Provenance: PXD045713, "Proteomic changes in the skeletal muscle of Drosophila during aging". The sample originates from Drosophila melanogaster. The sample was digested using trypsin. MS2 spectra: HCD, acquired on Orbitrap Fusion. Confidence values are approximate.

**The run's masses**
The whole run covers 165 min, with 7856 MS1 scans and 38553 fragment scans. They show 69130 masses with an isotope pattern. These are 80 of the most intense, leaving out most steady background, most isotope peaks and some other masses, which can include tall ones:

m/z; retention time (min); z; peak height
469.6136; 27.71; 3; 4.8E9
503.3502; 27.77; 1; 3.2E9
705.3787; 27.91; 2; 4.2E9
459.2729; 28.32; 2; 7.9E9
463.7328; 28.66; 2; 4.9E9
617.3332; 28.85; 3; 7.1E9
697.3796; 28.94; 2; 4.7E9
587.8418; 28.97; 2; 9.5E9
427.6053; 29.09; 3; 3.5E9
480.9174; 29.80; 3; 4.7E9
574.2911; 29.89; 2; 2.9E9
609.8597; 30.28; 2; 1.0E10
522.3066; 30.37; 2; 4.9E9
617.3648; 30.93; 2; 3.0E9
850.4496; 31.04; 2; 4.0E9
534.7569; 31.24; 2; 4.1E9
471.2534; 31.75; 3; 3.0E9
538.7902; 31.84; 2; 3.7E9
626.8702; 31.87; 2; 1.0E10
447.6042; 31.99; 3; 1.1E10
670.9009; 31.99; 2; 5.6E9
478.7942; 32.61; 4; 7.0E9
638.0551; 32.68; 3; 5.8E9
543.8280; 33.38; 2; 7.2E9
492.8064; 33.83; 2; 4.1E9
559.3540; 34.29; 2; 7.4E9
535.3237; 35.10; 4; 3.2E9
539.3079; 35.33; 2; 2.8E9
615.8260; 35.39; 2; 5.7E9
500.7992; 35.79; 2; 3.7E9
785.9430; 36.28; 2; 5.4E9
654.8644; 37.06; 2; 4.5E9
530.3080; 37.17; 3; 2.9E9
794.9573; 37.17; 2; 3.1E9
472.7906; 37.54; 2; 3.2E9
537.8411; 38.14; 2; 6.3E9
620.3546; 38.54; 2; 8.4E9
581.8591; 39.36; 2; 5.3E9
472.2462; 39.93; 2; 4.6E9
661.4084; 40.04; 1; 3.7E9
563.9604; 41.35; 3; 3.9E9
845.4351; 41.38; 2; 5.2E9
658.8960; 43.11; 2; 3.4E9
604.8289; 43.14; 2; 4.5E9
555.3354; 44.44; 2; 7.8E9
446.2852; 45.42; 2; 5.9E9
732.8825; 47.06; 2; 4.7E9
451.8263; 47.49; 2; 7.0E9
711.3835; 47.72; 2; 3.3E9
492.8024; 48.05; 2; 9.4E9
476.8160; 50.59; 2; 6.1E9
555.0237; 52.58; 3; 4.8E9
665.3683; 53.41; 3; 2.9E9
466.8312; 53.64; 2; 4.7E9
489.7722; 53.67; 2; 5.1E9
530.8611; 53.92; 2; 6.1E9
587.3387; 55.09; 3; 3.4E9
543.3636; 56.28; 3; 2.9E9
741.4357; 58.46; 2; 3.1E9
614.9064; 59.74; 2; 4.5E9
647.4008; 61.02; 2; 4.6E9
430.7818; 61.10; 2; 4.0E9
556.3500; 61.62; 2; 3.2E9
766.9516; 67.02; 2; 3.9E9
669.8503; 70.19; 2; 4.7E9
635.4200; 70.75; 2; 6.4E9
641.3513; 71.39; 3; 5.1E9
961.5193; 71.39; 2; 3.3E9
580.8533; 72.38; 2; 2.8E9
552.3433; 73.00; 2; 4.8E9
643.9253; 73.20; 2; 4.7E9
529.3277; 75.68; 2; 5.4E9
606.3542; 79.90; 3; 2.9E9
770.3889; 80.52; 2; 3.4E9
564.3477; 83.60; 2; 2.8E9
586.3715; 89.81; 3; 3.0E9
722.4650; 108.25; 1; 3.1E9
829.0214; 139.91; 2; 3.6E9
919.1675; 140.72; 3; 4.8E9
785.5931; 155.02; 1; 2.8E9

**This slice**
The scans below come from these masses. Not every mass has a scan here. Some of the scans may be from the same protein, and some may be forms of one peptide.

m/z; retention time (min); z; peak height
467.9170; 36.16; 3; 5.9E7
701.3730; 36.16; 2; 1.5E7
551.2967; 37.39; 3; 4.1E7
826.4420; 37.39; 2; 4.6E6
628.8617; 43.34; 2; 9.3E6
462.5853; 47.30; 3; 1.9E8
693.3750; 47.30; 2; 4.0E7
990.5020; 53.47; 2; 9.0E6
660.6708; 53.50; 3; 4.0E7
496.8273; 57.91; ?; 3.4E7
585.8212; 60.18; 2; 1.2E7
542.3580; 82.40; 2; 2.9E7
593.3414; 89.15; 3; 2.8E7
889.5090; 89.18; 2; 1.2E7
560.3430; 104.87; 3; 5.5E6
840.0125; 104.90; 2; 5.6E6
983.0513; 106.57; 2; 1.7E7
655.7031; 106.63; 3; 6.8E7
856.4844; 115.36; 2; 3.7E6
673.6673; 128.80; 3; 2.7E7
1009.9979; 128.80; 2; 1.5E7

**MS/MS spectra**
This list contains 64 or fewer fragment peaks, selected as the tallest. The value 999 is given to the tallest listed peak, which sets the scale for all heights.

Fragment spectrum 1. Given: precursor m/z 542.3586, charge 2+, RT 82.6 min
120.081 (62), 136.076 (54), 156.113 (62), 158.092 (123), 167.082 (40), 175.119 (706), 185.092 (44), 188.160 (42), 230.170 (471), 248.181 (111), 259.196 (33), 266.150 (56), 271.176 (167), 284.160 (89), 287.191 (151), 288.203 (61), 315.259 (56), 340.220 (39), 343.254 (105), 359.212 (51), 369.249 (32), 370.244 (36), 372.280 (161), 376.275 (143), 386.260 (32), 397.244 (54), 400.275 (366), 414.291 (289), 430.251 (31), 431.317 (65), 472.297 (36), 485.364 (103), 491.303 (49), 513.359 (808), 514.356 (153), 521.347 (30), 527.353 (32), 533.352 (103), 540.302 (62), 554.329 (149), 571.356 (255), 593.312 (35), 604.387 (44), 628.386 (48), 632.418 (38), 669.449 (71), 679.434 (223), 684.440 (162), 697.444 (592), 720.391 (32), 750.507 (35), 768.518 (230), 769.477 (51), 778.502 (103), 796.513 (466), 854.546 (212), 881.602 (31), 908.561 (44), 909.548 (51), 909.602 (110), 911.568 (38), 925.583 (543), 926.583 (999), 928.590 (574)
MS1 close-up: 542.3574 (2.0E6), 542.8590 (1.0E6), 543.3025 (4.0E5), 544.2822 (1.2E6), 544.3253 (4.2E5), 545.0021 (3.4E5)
Best match: [TMT6plex]-GLLPSVLR
Est. probability: 0.99
Ion assignments:
mz,ion
158.09,y1-NH3+
167.08,int PS-H2O
175.12,y1+
185.09,int PS
230.17,cleaved tag
259.20,a1+
266.15,int PSV-H2O
271.18,y2-NH3+
284.16,int PSV
287.19,b1+
288.20,y2+
370.24,y3-NH3+
372.28,a2+
397.24,int LPSV
400.28,b2+
485.36,a3+
513.36,b3+
533.35,precursor-H2O++
554.33,y5-NH3+
571.36,y5+
669.45,a5+
679.43,b5-H2O+
684.44,y6+
697.44,b5+
768.52,a6+
778.50,b6-H2O+
796.51,b6+
881.60,a7+
909.60,b7+

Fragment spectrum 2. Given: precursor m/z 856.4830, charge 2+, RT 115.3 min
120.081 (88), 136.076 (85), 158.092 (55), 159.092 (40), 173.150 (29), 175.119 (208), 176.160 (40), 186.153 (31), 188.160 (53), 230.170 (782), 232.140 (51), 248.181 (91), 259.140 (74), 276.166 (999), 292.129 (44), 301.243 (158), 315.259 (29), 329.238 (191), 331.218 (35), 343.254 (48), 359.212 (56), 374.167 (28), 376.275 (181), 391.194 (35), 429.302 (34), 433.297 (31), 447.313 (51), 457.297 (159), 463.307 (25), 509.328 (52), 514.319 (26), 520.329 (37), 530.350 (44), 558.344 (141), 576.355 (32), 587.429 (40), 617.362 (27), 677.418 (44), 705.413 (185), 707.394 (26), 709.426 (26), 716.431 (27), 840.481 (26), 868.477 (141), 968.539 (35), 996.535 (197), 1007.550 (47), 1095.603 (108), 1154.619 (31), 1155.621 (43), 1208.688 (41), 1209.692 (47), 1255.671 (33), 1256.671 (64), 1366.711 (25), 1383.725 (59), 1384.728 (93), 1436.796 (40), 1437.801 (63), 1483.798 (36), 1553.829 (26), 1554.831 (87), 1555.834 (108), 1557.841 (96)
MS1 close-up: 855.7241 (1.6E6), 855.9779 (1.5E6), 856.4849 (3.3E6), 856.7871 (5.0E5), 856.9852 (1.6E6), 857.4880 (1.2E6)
Best match: [TMT6plex]-VQTFYQVLIDTR
Est. probability: 0.99
Ion assignments:
mz,ion
120.08,imm. F
136.08,imm. Y
158.09,y1-NH3+
175.12,y1+
230.17,cleaved tag
259.14,y2-NH3+
276.17,y2+
292.13,int YQ
301.24,a1+
329.24,b1+
374.17,y3-NH3+
391.19,y3+
429.30,a2+
457.30,b2+
530.35,a3+
558.34,b3+
617.36,y5+
677.42,a4+
705.41,b4+
716.43,y6+
840.48,a5+
868.48,b5+
968.54,a6+
996.54,b6+
1007.55,y8+
1095.60,b7+
1154.62,y9+
1155.62,y9+ isotope
1208.69,b8+
1209.69,b8+ isotope
1255.67,y10+
1366.71,y11-NH3+
1383.73,y11+
1384.73,y11+ isotope
1436.80,b10+
1437.80,b10+ isotope

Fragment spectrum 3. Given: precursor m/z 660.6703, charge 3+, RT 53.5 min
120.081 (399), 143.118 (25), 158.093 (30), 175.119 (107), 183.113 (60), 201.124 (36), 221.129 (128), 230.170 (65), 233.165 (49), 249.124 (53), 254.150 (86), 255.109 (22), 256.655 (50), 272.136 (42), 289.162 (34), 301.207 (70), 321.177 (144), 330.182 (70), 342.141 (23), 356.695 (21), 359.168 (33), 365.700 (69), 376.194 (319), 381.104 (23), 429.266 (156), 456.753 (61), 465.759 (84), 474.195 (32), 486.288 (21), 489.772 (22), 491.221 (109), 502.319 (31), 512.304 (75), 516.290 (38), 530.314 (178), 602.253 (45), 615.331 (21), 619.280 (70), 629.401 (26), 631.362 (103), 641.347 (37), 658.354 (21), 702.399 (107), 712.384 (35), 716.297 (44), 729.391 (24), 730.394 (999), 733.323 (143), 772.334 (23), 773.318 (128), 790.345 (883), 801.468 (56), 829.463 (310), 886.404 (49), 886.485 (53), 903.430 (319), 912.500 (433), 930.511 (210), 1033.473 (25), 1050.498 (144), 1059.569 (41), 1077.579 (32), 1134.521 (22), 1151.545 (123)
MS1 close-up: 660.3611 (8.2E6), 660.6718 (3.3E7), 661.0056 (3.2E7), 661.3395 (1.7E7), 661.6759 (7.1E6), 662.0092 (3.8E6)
Best match: [TMT6plex]-AQTEAVTFLGNQDSNR
Est. probability: 0.99
Ion assignments:
mz,ion
120.08,imm. F
158.09,y1-NH3+
175.12,y1+
183.11,int VT-H2O
201.12,int VT
221.13,int TF-CO
230.17,cleaved tag
249.12,int TF
272.14,y2-NH3+
289.16,y2+
301.21,b1+
359.17,y3-NH3+
376.19,y3+
429.27,b2+
474.20,y4-NH3+
491.22,y4+
502.32,a3+
512.30,b3-H2O+
530.31,b3+
602.25,y5-NH3+
619.28,y5+
641.35,b4-H2O+
702.40,a5+
712.38,b5-H2O+
716.30,y6-NH3+
730.39,b5+
733.32,y6+
772.33,y7-H2O+
773.32,y7-NH3+
790.35,y7+
801.47,a6+
829.46,b6+
886.40,y8-NH3+
903.43,y8+
912.50,b7-H2O+
930.51,b7+
1033.47,y9-NH3+
1050.50,y9+
1059.57,b8-H2O+
1077.58,b8+
1134.52,y10-NH3+
1151.55,y10+

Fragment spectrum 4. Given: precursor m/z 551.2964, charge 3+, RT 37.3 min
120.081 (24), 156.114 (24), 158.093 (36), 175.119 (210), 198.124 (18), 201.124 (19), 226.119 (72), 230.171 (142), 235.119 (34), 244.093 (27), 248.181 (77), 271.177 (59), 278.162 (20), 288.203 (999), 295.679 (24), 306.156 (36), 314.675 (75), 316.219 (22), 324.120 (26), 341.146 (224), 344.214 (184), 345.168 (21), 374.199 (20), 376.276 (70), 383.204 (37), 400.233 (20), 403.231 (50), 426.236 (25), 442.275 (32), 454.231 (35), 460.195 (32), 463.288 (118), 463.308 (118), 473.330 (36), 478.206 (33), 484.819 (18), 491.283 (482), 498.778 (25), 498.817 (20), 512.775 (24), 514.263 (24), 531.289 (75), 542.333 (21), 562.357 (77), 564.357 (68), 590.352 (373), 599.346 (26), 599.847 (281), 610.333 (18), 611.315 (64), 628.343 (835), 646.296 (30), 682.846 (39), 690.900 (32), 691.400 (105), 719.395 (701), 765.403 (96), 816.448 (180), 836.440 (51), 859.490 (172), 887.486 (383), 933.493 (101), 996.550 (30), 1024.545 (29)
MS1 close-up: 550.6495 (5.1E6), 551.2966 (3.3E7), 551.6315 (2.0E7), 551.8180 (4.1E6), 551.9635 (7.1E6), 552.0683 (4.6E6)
Best match: [TMT6plex]-NFVEPAHPQDIR
Est. probability: 0.99
Ion assignments:
mz,ion
120.08,imm. F
158.09,y1-NH3+
175.12,y1+
198.12,int PQ-CO
226.12,int PQ
230.17,cleaved tag
235.12,int HP
244.09,int QD
271.18,y2-NH3+
288.20,y2+
306.16,int PAH
314.68,y5++
316.22,a1+
341.15,int PQD
344.21,b1+
374.20,y6-H2O++
383.20,y6++
403.23,y3+
454.23,int PQDI
463.29,a2+
478.21,int HPQD
491.28,b2+
512.78,b7++
514.26,y4-NH3+
531.29,y4+
562.36,a3+
590.35,b3+
610.33,y5-H2O+
611.32,y5-NH3+
628.34,y5+
646.30,int PAHPQD
682.85,b10++
691.40,a4+
719.40,b4+
765.40,y6+
816.45,b5+
836.44,y7+
859.49,a6+
887.49,b6+
933.49,y8+
996.55,a7+
1024.55,b7+

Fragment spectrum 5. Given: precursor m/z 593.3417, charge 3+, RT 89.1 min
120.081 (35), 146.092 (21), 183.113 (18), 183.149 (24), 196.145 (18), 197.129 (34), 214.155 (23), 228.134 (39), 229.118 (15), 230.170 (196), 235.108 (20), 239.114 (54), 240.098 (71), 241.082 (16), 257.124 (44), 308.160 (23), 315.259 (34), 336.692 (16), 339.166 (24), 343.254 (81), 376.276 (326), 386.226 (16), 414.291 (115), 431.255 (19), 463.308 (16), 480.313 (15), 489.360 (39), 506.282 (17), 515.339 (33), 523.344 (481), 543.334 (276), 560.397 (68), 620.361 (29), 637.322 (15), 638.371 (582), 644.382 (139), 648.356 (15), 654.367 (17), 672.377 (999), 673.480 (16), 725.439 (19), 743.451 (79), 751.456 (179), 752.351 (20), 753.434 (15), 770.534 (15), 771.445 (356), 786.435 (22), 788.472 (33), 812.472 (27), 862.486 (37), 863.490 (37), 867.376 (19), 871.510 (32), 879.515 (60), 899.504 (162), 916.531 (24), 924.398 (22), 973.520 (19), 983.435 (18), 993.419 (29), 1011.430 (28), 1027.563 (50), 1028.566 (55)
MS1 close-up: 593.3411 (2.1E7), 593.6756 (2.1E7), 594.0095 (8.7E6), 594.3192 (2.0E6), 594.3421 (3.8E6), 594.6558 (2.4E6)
Best match: [TMT6plex]-LAEEVQQIDFK[TMT6plex]
Est. probability: 0.99
Ion assignments:
mz,ion
120.08,imm. F
228.13,int VQ
229.12,int EV
230.17,cleaved tag
257.12,int QQ
315.26,a1+
343.25,b1+
376.28,y1+
414.29,b2+
431.26,y5-H2O++
515.34,a3+
523.34,y2+
543.33,b3+
620.36,y3-H2O+
638.37,y3+
644.38,a4+
654.37,b4-H2O+
672.38,b4+
743.45,a5+
751.46,y4+
753.43,b5-H2O+
771.45,b5+
862.49,y5-NH3+
863.49,y5-NH3+ isotope
871.51,a6+
879.52,y5+
899.50,b6+
1027.56,b7+
1028.57,b7+ isotope

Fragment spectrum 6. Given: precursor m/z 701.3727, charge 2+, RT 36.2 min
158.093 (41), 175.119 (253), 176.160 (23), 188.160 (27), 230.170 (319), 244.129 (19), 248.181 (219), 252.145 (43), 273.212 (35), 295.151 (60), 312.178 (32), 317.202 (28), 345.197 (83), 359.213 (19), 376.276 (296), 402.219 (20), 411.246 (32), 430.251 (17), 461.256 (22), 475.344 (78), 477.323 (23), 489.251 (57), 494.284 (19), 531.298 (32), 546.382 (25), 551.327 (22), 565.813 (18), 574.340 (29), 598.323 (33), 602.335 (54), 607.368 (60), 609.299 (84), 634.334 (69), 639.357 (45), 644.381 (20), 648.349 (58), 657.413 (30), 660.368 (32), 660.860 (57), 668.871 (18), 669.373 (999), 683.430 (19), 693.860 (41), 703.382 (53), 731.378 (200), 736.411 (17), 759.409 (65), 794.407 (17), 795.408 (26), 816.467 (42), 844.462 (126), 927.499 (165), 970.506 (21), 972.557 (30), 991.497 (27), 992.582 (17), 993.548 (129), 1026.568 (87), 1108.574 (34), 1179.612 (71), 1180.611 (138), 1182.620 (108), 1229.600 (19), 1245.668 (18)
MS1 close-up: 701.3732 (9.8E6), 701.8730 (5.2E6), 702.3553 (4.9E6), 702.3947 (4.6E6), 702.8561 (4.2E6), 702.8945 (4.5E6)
Best match: [TMT6plex]-DGSLELM[Oxidation]VHR
Est. probability: 0.99
Ion assignments:
mz,ion
158.09,y1-NH3+
175.12,y1+
230.17,cleaved tag
295.15,y2-NH3+
312.18,y2+
317.20,a1+
345.20,b1+
402.22,b2+
411.25,y3+
461.26,a3+
489.25,b3+
494.28,y4-CH4SO+
574.34,a4+
602.34,b4+
607.37,y5-CH4SO+
669.37,precursor-CH4SO++
703.38,a5+
731.38,b5+
736.41,y6-CH4SO+
816.47,a6+
844.46,b6+
927.50,b7-CH4SO+
991.50,b7+
993.55,y9-CH4SO+
1026.57,b8-CH4SO+

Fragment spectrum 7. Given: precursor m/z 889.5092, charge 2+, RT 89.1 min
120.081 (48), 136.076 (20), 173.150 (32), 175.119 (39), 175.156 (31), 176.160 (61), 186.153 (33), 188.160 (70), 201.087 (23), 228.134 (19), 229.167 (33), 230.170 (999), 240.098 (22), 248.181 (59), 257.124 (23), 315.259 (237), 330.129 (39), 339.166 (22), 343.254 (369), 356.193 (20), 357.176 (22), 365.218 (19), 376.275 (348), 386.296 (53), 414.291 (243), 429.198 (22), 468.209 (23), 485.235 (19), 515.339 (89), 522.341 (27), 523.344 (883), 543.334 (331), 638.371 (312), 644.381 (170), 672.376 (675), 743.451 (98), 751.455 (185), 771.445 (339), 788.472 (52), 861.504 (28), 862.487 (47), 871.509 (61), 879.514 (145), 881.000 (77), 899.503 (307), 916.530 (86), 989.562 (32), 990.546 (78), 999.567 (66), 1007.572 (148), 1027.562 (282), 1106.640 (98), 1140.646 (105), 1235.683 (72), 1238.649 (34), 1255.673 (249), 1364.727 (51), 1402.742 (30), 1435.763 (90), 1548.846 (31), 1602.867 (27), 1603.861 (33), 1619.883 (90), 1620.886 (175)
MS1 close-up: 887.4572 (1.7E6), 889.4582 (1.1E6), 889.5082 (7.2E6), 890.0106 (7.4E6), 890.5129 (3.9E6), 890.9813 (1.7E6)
The same neutral mass as scan 5, in a different charge state and at about the same time. Recurring here: that scan's b5+, b6+, b7+, y1+, y2+, y3+, y4+ and y5+.
Best match: [TMT6plex]-LAEEVQQIDFK[TMT6plex]
Est. probability: 0.99
Ion assignments:
mz,ion
120.08,imm. F
201.09,int AE
228.13,int VQ
230.17,cleaved tag
257.12,int QQ
315.26,a1+
330.13,int AEE
339.17,int EVQ-H2O
343.25,b1+
356.19,int VQQ
357.18,int EVQ
376.28,y1+
386.30,a2+
414.29,b2+
429.20,int AEEV
485.24,int EVQQ
515.34,a3+
523.34,y2+
543.33,b3+
638.37,y3+
644.38,a4+
672.38,b4+
743.45,a5+
751.46,y4+
771.45,b5+
861.50,y5-H2O+
862.49,y5-NH3+
871.51,a6+
879.51,y5+
881.00,precursor-NH3++
899.50,b6+
989.56,y6-H2O+
990.55,y6-NH3+
999.57,a7+
1007.57,y6+
1027.56,b7+
1106.64,y7+
1140.65,b8+
1235.68,y8+
1238.65,b9-NH3+
1255.67,b9+
1364.73,y9+
1402.74,b10+
1435.76,y10+

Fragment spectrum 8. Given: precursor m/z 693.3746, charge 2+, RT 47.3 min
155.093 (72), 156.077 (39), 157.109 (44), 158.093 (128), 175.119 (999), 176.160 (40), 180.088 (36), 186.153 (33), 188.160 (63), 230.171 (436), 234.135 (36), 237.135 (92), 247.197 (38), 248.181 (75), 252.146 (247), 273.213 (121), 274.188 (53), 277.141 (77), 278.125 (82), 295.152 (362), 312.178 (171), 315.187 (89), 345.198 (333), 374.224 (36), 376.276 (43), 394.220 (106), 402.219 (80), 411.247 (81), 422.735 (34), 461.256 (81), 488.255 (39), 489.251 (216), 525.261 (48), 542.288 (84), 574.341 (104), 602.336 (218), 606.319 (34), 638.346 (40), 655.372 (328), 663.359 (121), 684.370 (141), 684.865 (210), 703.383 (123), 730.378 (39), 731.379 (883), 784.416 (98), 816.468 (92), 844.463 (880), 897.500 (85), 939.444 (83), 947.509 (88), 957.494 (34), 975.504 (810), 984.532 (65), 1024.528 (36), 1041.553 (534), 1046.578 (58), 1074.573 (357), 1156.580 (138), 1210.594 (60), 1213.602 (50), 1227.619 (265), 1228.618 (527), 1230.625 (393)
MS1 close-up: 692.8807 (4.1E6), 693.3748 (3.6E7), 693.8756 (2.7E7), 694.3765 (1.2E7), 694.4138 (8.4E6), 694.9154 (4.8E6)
Compared with scan 6, the neutral mass is about 16.00 Da lighter. The peaks in common include that scan's b2+, b3+, b4+, b5+, b6+, y1+, y2+ and y3+. Shifted by that mass: scan 6's b7+ to 975.50.
Best match: [TMT6plex]-DGSLELMVHR
Est. probability: 0.99
Ion assignments:
mz,ion
157.11,y1-H2O+
158.09,y1-NH3+
175.12,y1+
230.17,cleaved tag
237.14,int VH
295.15,y2-NH3+
312.18,y2+
345.20,b1+
374.22,a2+
394.22,y3-NH3+
402.22,b2+
411.25,y3+
461.26,a3+
489.25,b3+
525.26,y4-NH3+
542.29,y4+
574.34,a4+
602.34,b4+
606.32,b9++
638.35,y5-NH3+
655.37,y5+
684.37,precursor-H2O++
684.87,precursor-NH3++
703.38,a5+
731.38,b5+
784.42,y6+
816.47,a6+
844.46,b6+
897.50,y7+
947.51,a7+
957.49,b7-H2O+
975.50,b7+
984.53,y8+
1024.53,y9-NH3+
1041.55,y9+
1046.58,a8+
1074.57,b8+

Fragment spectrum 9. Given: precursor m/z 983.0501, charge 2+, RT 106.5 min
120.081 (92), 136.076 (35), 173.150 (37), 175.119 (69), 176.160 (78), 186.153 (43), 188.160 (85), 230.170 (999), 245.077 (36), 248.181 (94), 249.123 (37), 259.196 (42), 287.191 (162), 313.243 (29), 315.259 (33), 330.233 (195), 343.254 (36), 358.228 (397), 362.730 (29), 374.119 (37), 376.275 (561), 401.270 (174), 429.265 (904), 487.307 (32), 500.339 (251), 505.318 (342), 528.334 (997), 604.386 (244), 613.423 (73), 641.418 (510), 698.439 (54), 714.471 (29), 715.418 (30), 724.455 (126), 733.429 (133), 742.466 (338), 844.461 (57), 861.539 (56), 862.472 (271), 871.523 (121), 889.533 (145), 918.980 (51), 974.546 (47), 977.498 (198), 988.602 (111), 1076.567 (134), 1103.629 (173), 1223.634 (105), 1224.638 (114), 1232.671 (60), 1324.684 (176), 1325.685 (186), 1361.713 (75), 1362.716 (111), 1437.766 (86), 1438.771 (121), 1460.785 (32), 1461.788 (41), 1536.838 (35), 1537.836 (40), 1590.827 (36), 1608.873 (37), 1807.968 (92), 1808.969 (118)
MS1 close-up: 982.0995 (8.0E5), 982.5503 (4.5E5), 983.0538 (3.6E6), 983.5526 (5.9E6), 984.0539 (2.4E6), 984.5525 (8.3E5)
Best match: [TMT6plex]-GAAVITFVDEEVEK[TMT6plex]
Est. probability: 0.99
Ion assignments:
mz,ion
120.08,imm. F
230.17,cleaved tag
245.08,int DE
249.12,int TF
259.20,a1+
287.19,b1+
330.23,a2+
358.23,b2+
374.12,int DEE
376.28,y1+
401.27,a3+
429.27,b3+
487.31,y2-H2O+
500.34,a4+
505.32,y2+
528.33,b4+
604.39,y3+
613.42,a5+
641.42,b5+
714.47,a6+
715.42,y4-H2O+
724.46,b6-H2O+
733.43,y4+
742.47,b6+
844.46,y5-H2O+
861.54,a7+
862.47,y5+
871.52,b7-H2O+
889.53,b7+
977.50,y6+
988.60,b8+
1076.57,y7+
1103.63,b9+
1223.63,y8+
1224.64,y8+ isotope
1232.67,b10+
1324.68,y9+
1325.69,y9+ isotope
1361.71,b11+
1362.72,b11+ isotope
1437.77,y10+
1438.77,y10+ isotope
1460.79,b12+
1461.79,b12+ isotope
1536.84,y11+
1537.84,y11+ isotope

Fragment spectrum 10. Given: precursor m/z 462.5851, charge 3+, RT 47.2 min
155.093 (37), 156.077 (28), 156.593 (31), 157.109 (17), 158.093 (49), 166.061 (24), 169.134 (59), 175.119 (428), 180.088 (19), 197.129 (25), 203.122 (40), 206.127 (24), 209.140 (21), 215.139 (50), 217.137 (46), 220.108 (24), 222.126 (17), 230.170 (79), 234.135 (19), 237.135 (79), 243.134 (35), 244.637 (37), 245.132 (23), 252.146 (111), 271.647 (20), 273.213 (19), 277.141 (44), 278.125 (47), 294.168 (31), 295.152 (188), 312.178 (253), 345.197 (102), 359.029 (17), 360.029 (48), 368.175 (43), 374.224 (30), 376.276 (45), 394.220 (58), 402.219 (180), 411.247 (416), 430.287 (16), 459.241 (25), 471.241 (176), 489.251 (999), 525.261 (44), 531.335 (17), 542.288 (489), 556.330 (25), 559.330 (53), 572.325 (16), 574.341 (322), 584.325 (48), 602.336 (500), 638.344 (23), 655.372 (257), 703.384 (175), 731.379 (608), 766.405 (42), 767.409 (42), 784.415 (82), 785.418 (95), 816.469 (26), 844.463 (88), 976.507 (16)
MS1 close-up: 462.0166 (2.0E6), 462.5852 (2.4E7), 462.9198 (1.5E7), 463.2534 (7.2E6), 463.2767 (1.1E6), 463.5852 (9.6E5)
Same neutral mass as scan 8, in a different charge state and at about the same time. Shared peaks include that scan's b5+, b6+, y1+, y2+, y3+, y4+, y5+ and y6+.
Best match: [TMT6plex]-DGSLELMVHR
Est. probability: 0.99
Ion assignments:
mz,ion
156.59,y2++
157.11,y1-H2O+
158.09,y1-NH3+
175.12,y1+
206.13,y3++
209.14,int VH-CO
215.14,int LE-CO
217.14,int LM-CO
230.17,cleaved tag
237.14,int VH
243.13,int LE
245.13,int LM
271.65,y4++
294.17,y2-H2O+
295.15,y2-NH3+
312.18,y2+
345.20,b1+
368.18,int MVH
374.22,a2+
394.22,y3-NH3+
402.22,b2+
411.25,y3+
471.24,b3-H2O+
489.25,b3+
525.26,y4-NH3+
542.29,y4+
574.34,a4+
584.33,b4-H2O+
602.34,b4+
638.34,y5-NH3+
655.37,y5+
703.38,a5+
731.38,b5+
766.41,y6-H2O+
767.41,y6-H2O+ isotope
784.42,y6+
816.47,a6+
844.46,b6+

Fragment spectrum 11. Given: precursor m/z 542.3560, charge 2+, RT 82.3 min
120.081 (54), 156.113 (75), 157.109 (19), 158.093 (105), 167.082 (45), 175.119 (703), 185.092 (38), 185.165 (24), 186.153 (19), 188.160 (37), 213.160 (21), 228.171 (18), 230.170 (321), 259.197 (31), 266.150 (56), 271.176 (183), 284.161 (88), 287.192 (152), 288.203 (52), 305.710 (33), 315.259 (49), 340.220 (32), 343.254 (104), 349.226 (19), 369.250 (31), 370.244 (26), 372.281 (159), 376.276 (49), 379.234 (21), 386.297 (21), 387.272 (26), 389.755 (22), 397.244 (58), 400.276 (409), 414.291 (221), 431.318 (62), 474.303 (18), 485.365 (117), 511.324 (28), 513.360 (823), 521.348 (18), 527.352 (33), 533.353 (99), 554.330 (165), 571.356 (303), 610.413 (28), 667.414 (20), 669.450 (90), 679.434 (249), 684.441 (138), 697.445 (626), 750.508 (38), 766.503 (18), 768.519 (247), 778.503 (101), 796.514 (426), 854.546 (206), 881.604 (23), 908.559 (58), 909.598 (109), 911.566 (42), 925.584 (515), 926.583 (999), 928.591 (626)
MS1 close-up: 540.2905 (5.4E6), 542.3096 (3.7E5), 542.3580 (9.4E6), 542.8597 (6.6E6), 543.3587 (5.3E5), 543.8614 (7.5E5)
Same precursor as scan 1 and at about the same time. The peaks in common include scan 1's b3+, b5+, b6+, b7+, y1+, y2+, y5+ and y6+.
Best match: [TMT6plex]-GLLPSVLR
Est. probability: 0.99
Ion assignments:
mz,ion
157.11,y1-H2O+
158.09,y1-NH3+
167.08,int PS-H2O
175.12,y1+
185.09,int PS
185.17,int VL-CO
213.16,int VL
230.17,cleaved tag
259.20,a1+
266.15,int PSV-H2O
271.18,y2-NH3+
284.16,int PSV
287.19,b1+
288.20,y2+
370.24,y3-NH3+
372.28,a2+
387.27,y3+
397.24,int LPSV
400.28,b2+
474.30,y4+
485.37,a3+
513.36,b3+
533.35,precursor-H2O++
554.33,y5-NH3+
571.36,y5+
610.41,b4+
667.41,y6-NH3+
669.45,a5+
679.43,b5-H2O+
684.44,y6+
697.45,b5+
768.52,a6+
778.50,b6-H2O+
796.51,b6+
881.60,a7+
909.60,b7+

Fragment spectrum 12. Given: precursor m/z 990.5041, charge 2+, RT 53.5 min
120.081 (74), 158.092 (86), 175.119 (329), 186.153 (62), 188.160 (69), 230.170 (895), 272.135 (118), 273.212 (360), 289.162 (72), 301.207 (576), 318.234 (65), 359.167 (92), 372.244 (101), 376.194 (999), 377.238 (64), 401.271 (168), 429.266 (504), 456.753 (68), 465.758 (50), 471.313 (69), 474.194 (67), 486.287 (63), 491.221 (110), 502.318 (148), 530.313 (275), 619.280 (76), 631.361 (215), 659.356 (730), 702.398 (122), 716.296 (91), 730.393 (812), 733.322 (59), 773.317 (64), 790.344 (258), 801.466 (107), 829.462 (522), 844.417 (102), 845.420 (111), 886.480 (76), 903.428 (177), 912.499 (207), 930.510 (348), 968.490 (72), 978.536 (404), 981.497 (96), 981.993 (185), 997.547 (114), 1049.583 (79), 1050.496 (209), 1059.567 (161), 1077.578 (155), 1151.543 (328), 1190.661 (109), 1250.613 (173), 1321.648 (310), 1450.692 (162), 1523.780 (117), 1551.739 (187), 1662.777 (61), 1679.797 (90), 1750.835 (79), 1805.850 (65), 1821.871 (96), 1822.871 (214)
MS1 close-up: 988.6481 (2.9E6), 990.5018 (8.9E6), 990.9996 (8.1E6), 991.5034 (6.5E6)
The same neutral mass as scan 3, in a different charge state and at about the same time. The peaks in common include scan 3's y3+, y4+, y5+, y6+, y7+, y8+, y9+ and y10+.
Best match: [TMT6plex]-AQTEAVTFLGNQDSNR
Est. probability: 0.99
Ion assignments:
mz,ion
120.08,imm. F
158.09,y1-NH3+
175.12,y1+
230.17,cleaved tag
272.14,y2-NH3+
273.21,a1+
289.16,y2+
301.21,b1+
359.17,y3-NH3+
376.19,y3+
401.27,a2+
429.27,b2+
474.19,y4-NH3+
491.22,y4+
502.32,a3+
530.31,b3+
619.28,y5+
631.36,a4+
659.36,b4+
702.40,a5+
716.30,y6-NH3+
730.39,b5+
733.32,y6+
773.32,y7-NH3+
790.34,y7+
801.47,a6+
829.46,b6+
903.43,y8+
912.50,b7-H2O+
930.51,b7+
981.50,precursor-H2O++
981.99,precursor-NH3++
1049.58,a8+
1050.50,y9+
1059.57,b8-H2O+
1077.58,b8+
1151.54,y10+
1190.66,b9+
1250.61,y11+
1321.65,y12+
1450.69,y13+
1551.74,y14+
1662.78,y15-NH3+
1679.80,y15+

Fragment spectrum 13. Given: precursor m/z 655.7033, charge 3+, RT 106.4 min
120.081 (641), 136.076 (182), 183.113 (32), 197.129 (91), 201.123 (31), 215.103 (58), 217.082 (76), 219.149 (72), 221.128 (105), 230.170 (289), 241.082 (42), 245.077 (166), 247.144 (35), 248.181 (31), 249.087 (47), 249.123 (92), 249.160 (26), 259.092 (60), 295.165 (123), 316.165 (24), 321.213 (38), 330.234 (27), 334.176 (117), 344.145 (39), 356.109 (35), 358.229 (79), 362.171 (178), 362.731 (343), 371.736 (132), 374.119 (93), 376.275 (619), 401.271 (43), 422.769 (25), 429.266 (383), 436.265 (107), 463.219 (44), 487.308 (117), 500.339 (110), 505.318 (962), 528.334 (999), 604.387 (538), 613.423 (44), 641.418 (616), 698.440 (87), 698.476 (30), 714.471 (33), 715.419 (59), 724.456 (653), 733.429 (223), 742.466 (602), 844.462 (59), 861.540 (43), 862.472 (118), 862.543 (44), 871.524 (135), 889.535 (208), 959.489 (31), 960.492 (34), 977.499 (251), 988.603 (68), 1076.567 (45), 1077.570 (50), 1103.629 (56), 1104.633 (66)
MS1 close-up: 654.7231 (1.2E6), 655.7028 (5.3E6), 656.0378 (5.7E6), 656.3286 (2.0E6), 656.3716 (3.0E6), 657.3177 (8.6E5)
The same neutral mass as scan 9, at another charge and at about the same time. The peaks in common include that scan's b9+, y1+, y2+, y3+, y4+, y5+, y6+ and y7+.
Best match: [TMT6plex]-GAAVITFVDEEVEK[TMT6plex]
Est. probability: 0.99
Ion assignments:
mz,ion
120.08,imm. F
215.10,int VD
217.08,int DE-CO
219.15,int FV-CO
221.13,int TF-CO
230.17,cleaved tag
241.08,int EE-H2O
245.08,int DE
247.14,int FV
249.12,int TF
259.09,int EE
330.23,a2+
344.15,int VDE
356.11,int DEE-H2O
358.23,b2+
362.17,int FVD
374.12,int DEE
376.28,y1+
401.27,a3+
429.27,b3+
463.22,int TFVD
487.31,y2-H2O+
500.34,a4+
505.32,y2+
528.33,b4+
604.39,y3+
613.42,a5+
641.42,b5+
714.47,a6+
715.42,y4-H2O+
724.46,b6-H2O+
733.43,y4+
742.47,b6+
844.46,y5-H2O+
861.54,a7+
862.47,y5+
862.54,a7+ isotope
871.52,b7-H2O+
889.54,b7+
959.49,y6-H2O+
960.49,y6-H2O+ isotope
977.50,y6+
988.60,b8+
1076.57,y7+
1077.57,y7+ isotope
1103.63,b9+
1104.63,b9+ isotope

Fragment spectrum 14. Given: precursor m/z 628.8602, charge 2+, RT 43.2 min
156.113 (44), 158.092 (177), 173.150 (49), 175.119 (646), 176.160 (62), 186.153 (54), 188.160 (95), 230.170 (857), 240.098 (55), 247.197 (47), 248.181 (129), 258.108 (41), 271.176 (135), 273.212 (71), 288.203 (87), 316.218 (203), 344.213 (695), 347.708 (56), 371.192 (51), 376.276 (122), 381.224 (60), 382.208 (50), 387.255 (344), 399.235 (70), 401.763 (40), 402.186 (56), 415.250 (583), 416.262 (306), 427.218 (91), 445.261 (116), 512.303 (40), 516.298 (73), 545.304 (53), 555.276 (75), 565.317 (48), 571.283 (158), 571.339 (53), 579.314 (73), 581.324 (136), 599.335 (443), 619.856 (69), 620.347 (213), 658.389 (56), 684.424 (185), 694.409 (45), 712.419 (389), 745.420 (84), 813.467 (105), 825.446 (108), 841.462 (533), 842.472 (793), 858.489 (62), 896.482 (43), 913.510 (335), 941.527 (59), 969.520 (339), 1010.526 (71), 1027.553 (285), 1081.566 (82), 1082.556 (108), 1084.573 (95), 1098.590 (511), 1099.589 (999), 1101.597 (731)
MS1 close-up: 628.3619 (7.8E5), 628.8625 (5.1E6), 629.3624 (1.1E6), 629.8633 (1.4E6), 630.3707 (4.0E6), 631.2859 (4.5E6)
Best match: [TMT6plex]-NAPSLEQLR
Est. probability: 0.99
Ion assignments:
mz,ion
158.09,y1-NH3+
175.12,y1+
230.17,cleaved tag
240.10,int EQ-H2O
258.11,int EQ
271.18,y2-NH3+
288.20,y2+
316.22,a1+
344.21,b1+
371.19,int LEQ
387.26,a2+
399.24,y3-NH3+
415.25,b2+
416.26,y3+
427.22,int PSLE
512.30,b3+
545.30,y4+
555.28,int PSLEQ
571.34,a4+
581.32,b4-H2O+
599.34,b4+
619.86,precursor-H2O++
620.35,precursor-NH3++
658.39,y5+
684.42,a5+
694.41,b5-H2O+
712.42,b5+
745.42,y6+
813.47,a6+
825.45,y7-NH3+
841.46,b6+
842.47,y7+
896.48,y8-NH3+
913.51,y8+
941.53,a7+
969.52,b7+

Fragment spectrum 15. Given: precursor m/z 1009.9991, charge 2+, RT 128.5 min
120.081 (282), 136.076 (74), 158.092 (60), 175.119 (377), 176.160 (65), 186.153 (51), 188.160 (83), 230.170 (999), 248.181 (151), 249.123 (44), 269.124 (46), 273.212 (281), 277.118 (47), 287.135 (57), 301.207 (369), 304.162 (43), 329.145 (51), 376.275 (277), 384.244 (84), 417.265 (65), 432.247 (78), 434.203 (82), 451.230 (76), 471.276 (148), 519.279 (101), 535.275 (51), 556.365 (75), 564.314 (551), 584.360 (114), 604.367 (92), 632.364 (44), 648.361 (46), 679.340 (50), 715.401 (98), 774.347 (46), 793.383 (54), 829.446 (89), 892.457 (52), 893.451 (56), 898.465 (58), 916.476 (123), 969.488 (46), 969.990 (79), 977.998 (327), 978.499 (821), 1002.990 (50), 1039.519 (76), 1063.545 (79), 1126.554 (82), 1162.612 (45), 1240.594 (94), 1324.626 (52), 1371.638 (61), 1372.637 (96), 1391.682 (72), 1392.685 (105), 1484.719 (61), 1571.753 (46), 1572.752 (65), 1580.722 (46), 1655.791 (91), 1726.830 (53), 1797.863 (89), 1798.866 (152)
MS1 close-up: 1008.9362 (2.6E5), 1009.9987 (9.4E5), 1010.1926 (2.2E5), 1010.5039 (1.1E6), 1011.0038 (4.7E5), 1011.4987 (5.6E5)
Best match: [TMT6plex]-AM[Oxidation]SIMNSFVNDIFER
Est. probability: 0.90
Competing matches: [TMT6plex]-AMSIM[Oxidation]NSFVNDIFER (0.05)
Ion assignments (best match):
mz,ion
120.08,imm. F
158.09,y1-NH3+
175.12,y1+
230.17,cleaved tag
273.21,a1+
287.14,y2-NH3+
301.21,b1+
304.16,y2+
329.15,int VND
384.24,b2-CH4SO+
434.20,y3-NH3+
451.23,y3+
471.28,b3-CH4SO+
535.28,b3+
564.31,y4+
584.36,b4-CH4SO+
648.36,b4+
679.34,y5+
715.40,b5-CH4SO+
793.38,y6+
829.45,b6-CH4SO+
892.46,y7+
916.48,b7-CH4SO+
978.00,precursor-CH4SO++
1039.52,y8+
1063.55,b8-CH4SO+
1126.55,y9+
1162.61,b9-CH4SO+
1240.59,y10+
1371.64,y11+
1372.64,y11+ isotope
1391.68,b11-CH4SO+
1392.69,b11-CH4SO+ isotope
1484.72,y12+
1571.75,y13+
1572.75,y13+ isotope

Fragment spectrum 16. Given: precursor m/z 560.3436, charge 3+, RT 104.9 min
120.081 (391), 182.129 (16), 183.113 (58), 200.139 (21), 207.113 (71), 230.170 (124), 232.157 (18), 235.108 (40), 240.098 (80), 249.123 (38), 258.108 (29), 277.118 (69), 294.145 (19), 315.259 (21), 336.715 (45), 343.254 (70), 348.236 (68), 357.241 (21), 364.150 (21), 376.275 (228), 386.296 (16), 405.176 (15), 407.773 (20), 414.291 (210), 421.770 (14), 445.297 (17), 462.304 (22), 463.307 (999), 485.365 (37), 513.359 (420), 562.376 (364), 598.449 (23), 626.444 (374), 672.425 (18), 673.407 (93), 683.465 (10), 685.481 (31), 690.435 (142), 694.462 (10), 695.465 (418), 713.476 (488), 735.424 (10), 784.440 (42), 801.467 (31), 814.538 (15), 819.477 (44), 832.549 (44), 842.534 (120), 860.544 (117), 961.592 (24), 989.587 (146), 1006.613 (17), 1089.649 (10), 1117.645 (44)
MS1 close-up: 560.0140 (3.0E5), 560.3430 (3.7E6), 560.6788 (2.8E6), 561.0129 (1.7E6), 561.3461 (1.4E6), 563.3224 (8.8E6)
Best match: [TMT6plex]-LAVLSFEQVSK[TMT6plex]
Est. probability: 0.99
Ion assignments:
mz,ion
120.08,imm. F
207.11,int SF-CO
230.17,cleaved tag
232.16,y2++
235.11,int SF
240.10,int EQ-H2O
249.12,int FE-CO
258.11,int EQ
277.12,int FE
315.26,a1+
336.72,y4-H2O++
343.25,b1+
364.15,int SFE
376.28,y1+
386.30,a2+
405.18,int FEQ
414.29,b2+
445.30,y2-H2O+
463.31,y2+
485.37,a3+
513.36,b3+
562.38,y3+
598.45,a4+
626.44,b4+
672.43,y4-H2O+
673.41,y4-NH3+
685.48,a5+
690.44,y4+
695.47,b5-H2O+
713.48,b5+
801.47,y5-H2O+
819.48,y5+
832.55,a6+
842.53,b6-H2O+
860.54,b6+
961.59,a7+
989.59,b7+
1089.65,a8+
1117.65,b8+

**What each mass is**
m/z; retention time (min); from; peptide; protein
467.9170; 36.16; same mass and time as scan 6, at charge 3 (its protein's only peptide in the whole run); [TMT6plex]-DGSLELM[Oxidation]VHR; LManII (rests on one peptide)
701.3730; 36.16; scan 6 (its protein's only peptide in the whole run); [TMT6plex]-DGSLELM[Oxidation]VHR; LManII (rests on one peptide)
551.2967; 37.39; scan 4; [TMT6plex]-NFVEPAHPQDIR; FI24221p1 (X4Z298)
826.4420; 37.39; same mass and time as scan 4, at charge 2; [TMT6plex]-NFVEPAHPQDIR; FI24221p1 (X4Z298)
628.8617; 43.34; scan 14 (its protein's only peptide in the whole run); [TMT6plex]-NAPSLEQLR; Cog2 (rests on one peptide)
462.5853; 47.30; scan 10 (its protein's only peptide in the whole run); [TMT6plex]-DGSLELMVHR; LManII (rests on one peptide)
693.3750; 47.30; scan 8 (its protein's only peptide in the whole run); [TMT6plex]-DGSLELMVHR; LManII (rests on one peptide)
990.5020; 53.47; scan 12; [TMT6plex]-AQTEAVTFLGNQDSNR; POLDIP2
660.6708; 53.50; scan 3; [TMT6plex]-AQTEAVTFLGNQDSNR; POLDIP2
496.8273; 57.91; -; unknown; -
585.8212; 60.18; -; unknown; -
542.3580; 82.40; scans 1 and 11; [TMT6plex]-GLLPSVLR; FI24221p1 (X4Z298)
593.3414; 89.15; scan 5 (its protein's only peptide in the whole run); [TMT6plex]-LAEEVQQIDFK[TMT6plex]; Spn88Ea (rests on one peptide)
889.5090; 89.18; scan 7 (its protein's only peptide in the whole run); [TMT6plex]-LAEEVQQIDFK[TMT6plex]; Spn88Ea (rests on one peptide)
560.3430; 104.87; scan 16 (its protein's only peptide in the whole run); [TMT6plex]-LAVLSFEQVSK[TMT6plex]; NEST:bs36c04 (rests on one peptide)
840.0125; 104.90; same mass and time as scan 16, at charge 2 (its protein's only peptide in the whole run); [TMT6plex]-LAVLSFEQVSK[TMT6plex]; NEST:bs36c04 (rests on one peptide)
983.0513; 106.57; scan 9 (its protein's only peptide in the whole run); [TMT6plex]-GAAVITFVDEEVEK[TMT6plex]; Mccc1 (rests on one peptide)
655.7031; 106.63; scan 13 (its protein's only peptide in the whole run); [TMT6plex]-GAAVITFVDEEVEK[TMT6plex]; Mccc1 (rests on one peptide)
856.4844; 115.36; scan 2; [TMT6plex]-VQTFYQVLIDTR; POLDIP2
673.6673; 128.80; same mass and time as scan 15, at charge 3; [TMT6plex]-AM[Oxidation]SIMNSFVNDIFER (site uncertain); His2B
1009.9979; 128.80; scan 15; [TMT6plex]-AM[Oxidation]SIMNSFVNDIFER (site uncertain); His2B

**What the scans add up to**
- Scans 1, 4 and 11: 2 peptides of FI24221p1 (CG1628-RB, X4Z298). These scans cover residues 353-364 and 479-486 of its 509 residues.
- Scans 2, 3 and 12: 2 peptides of Polymerase (DNA-directed), delta interacting protein 2, isoform B (POLDIP2, Q8IPQ6). These scans cover residues 184-195 and 202-217 of its 431 residues.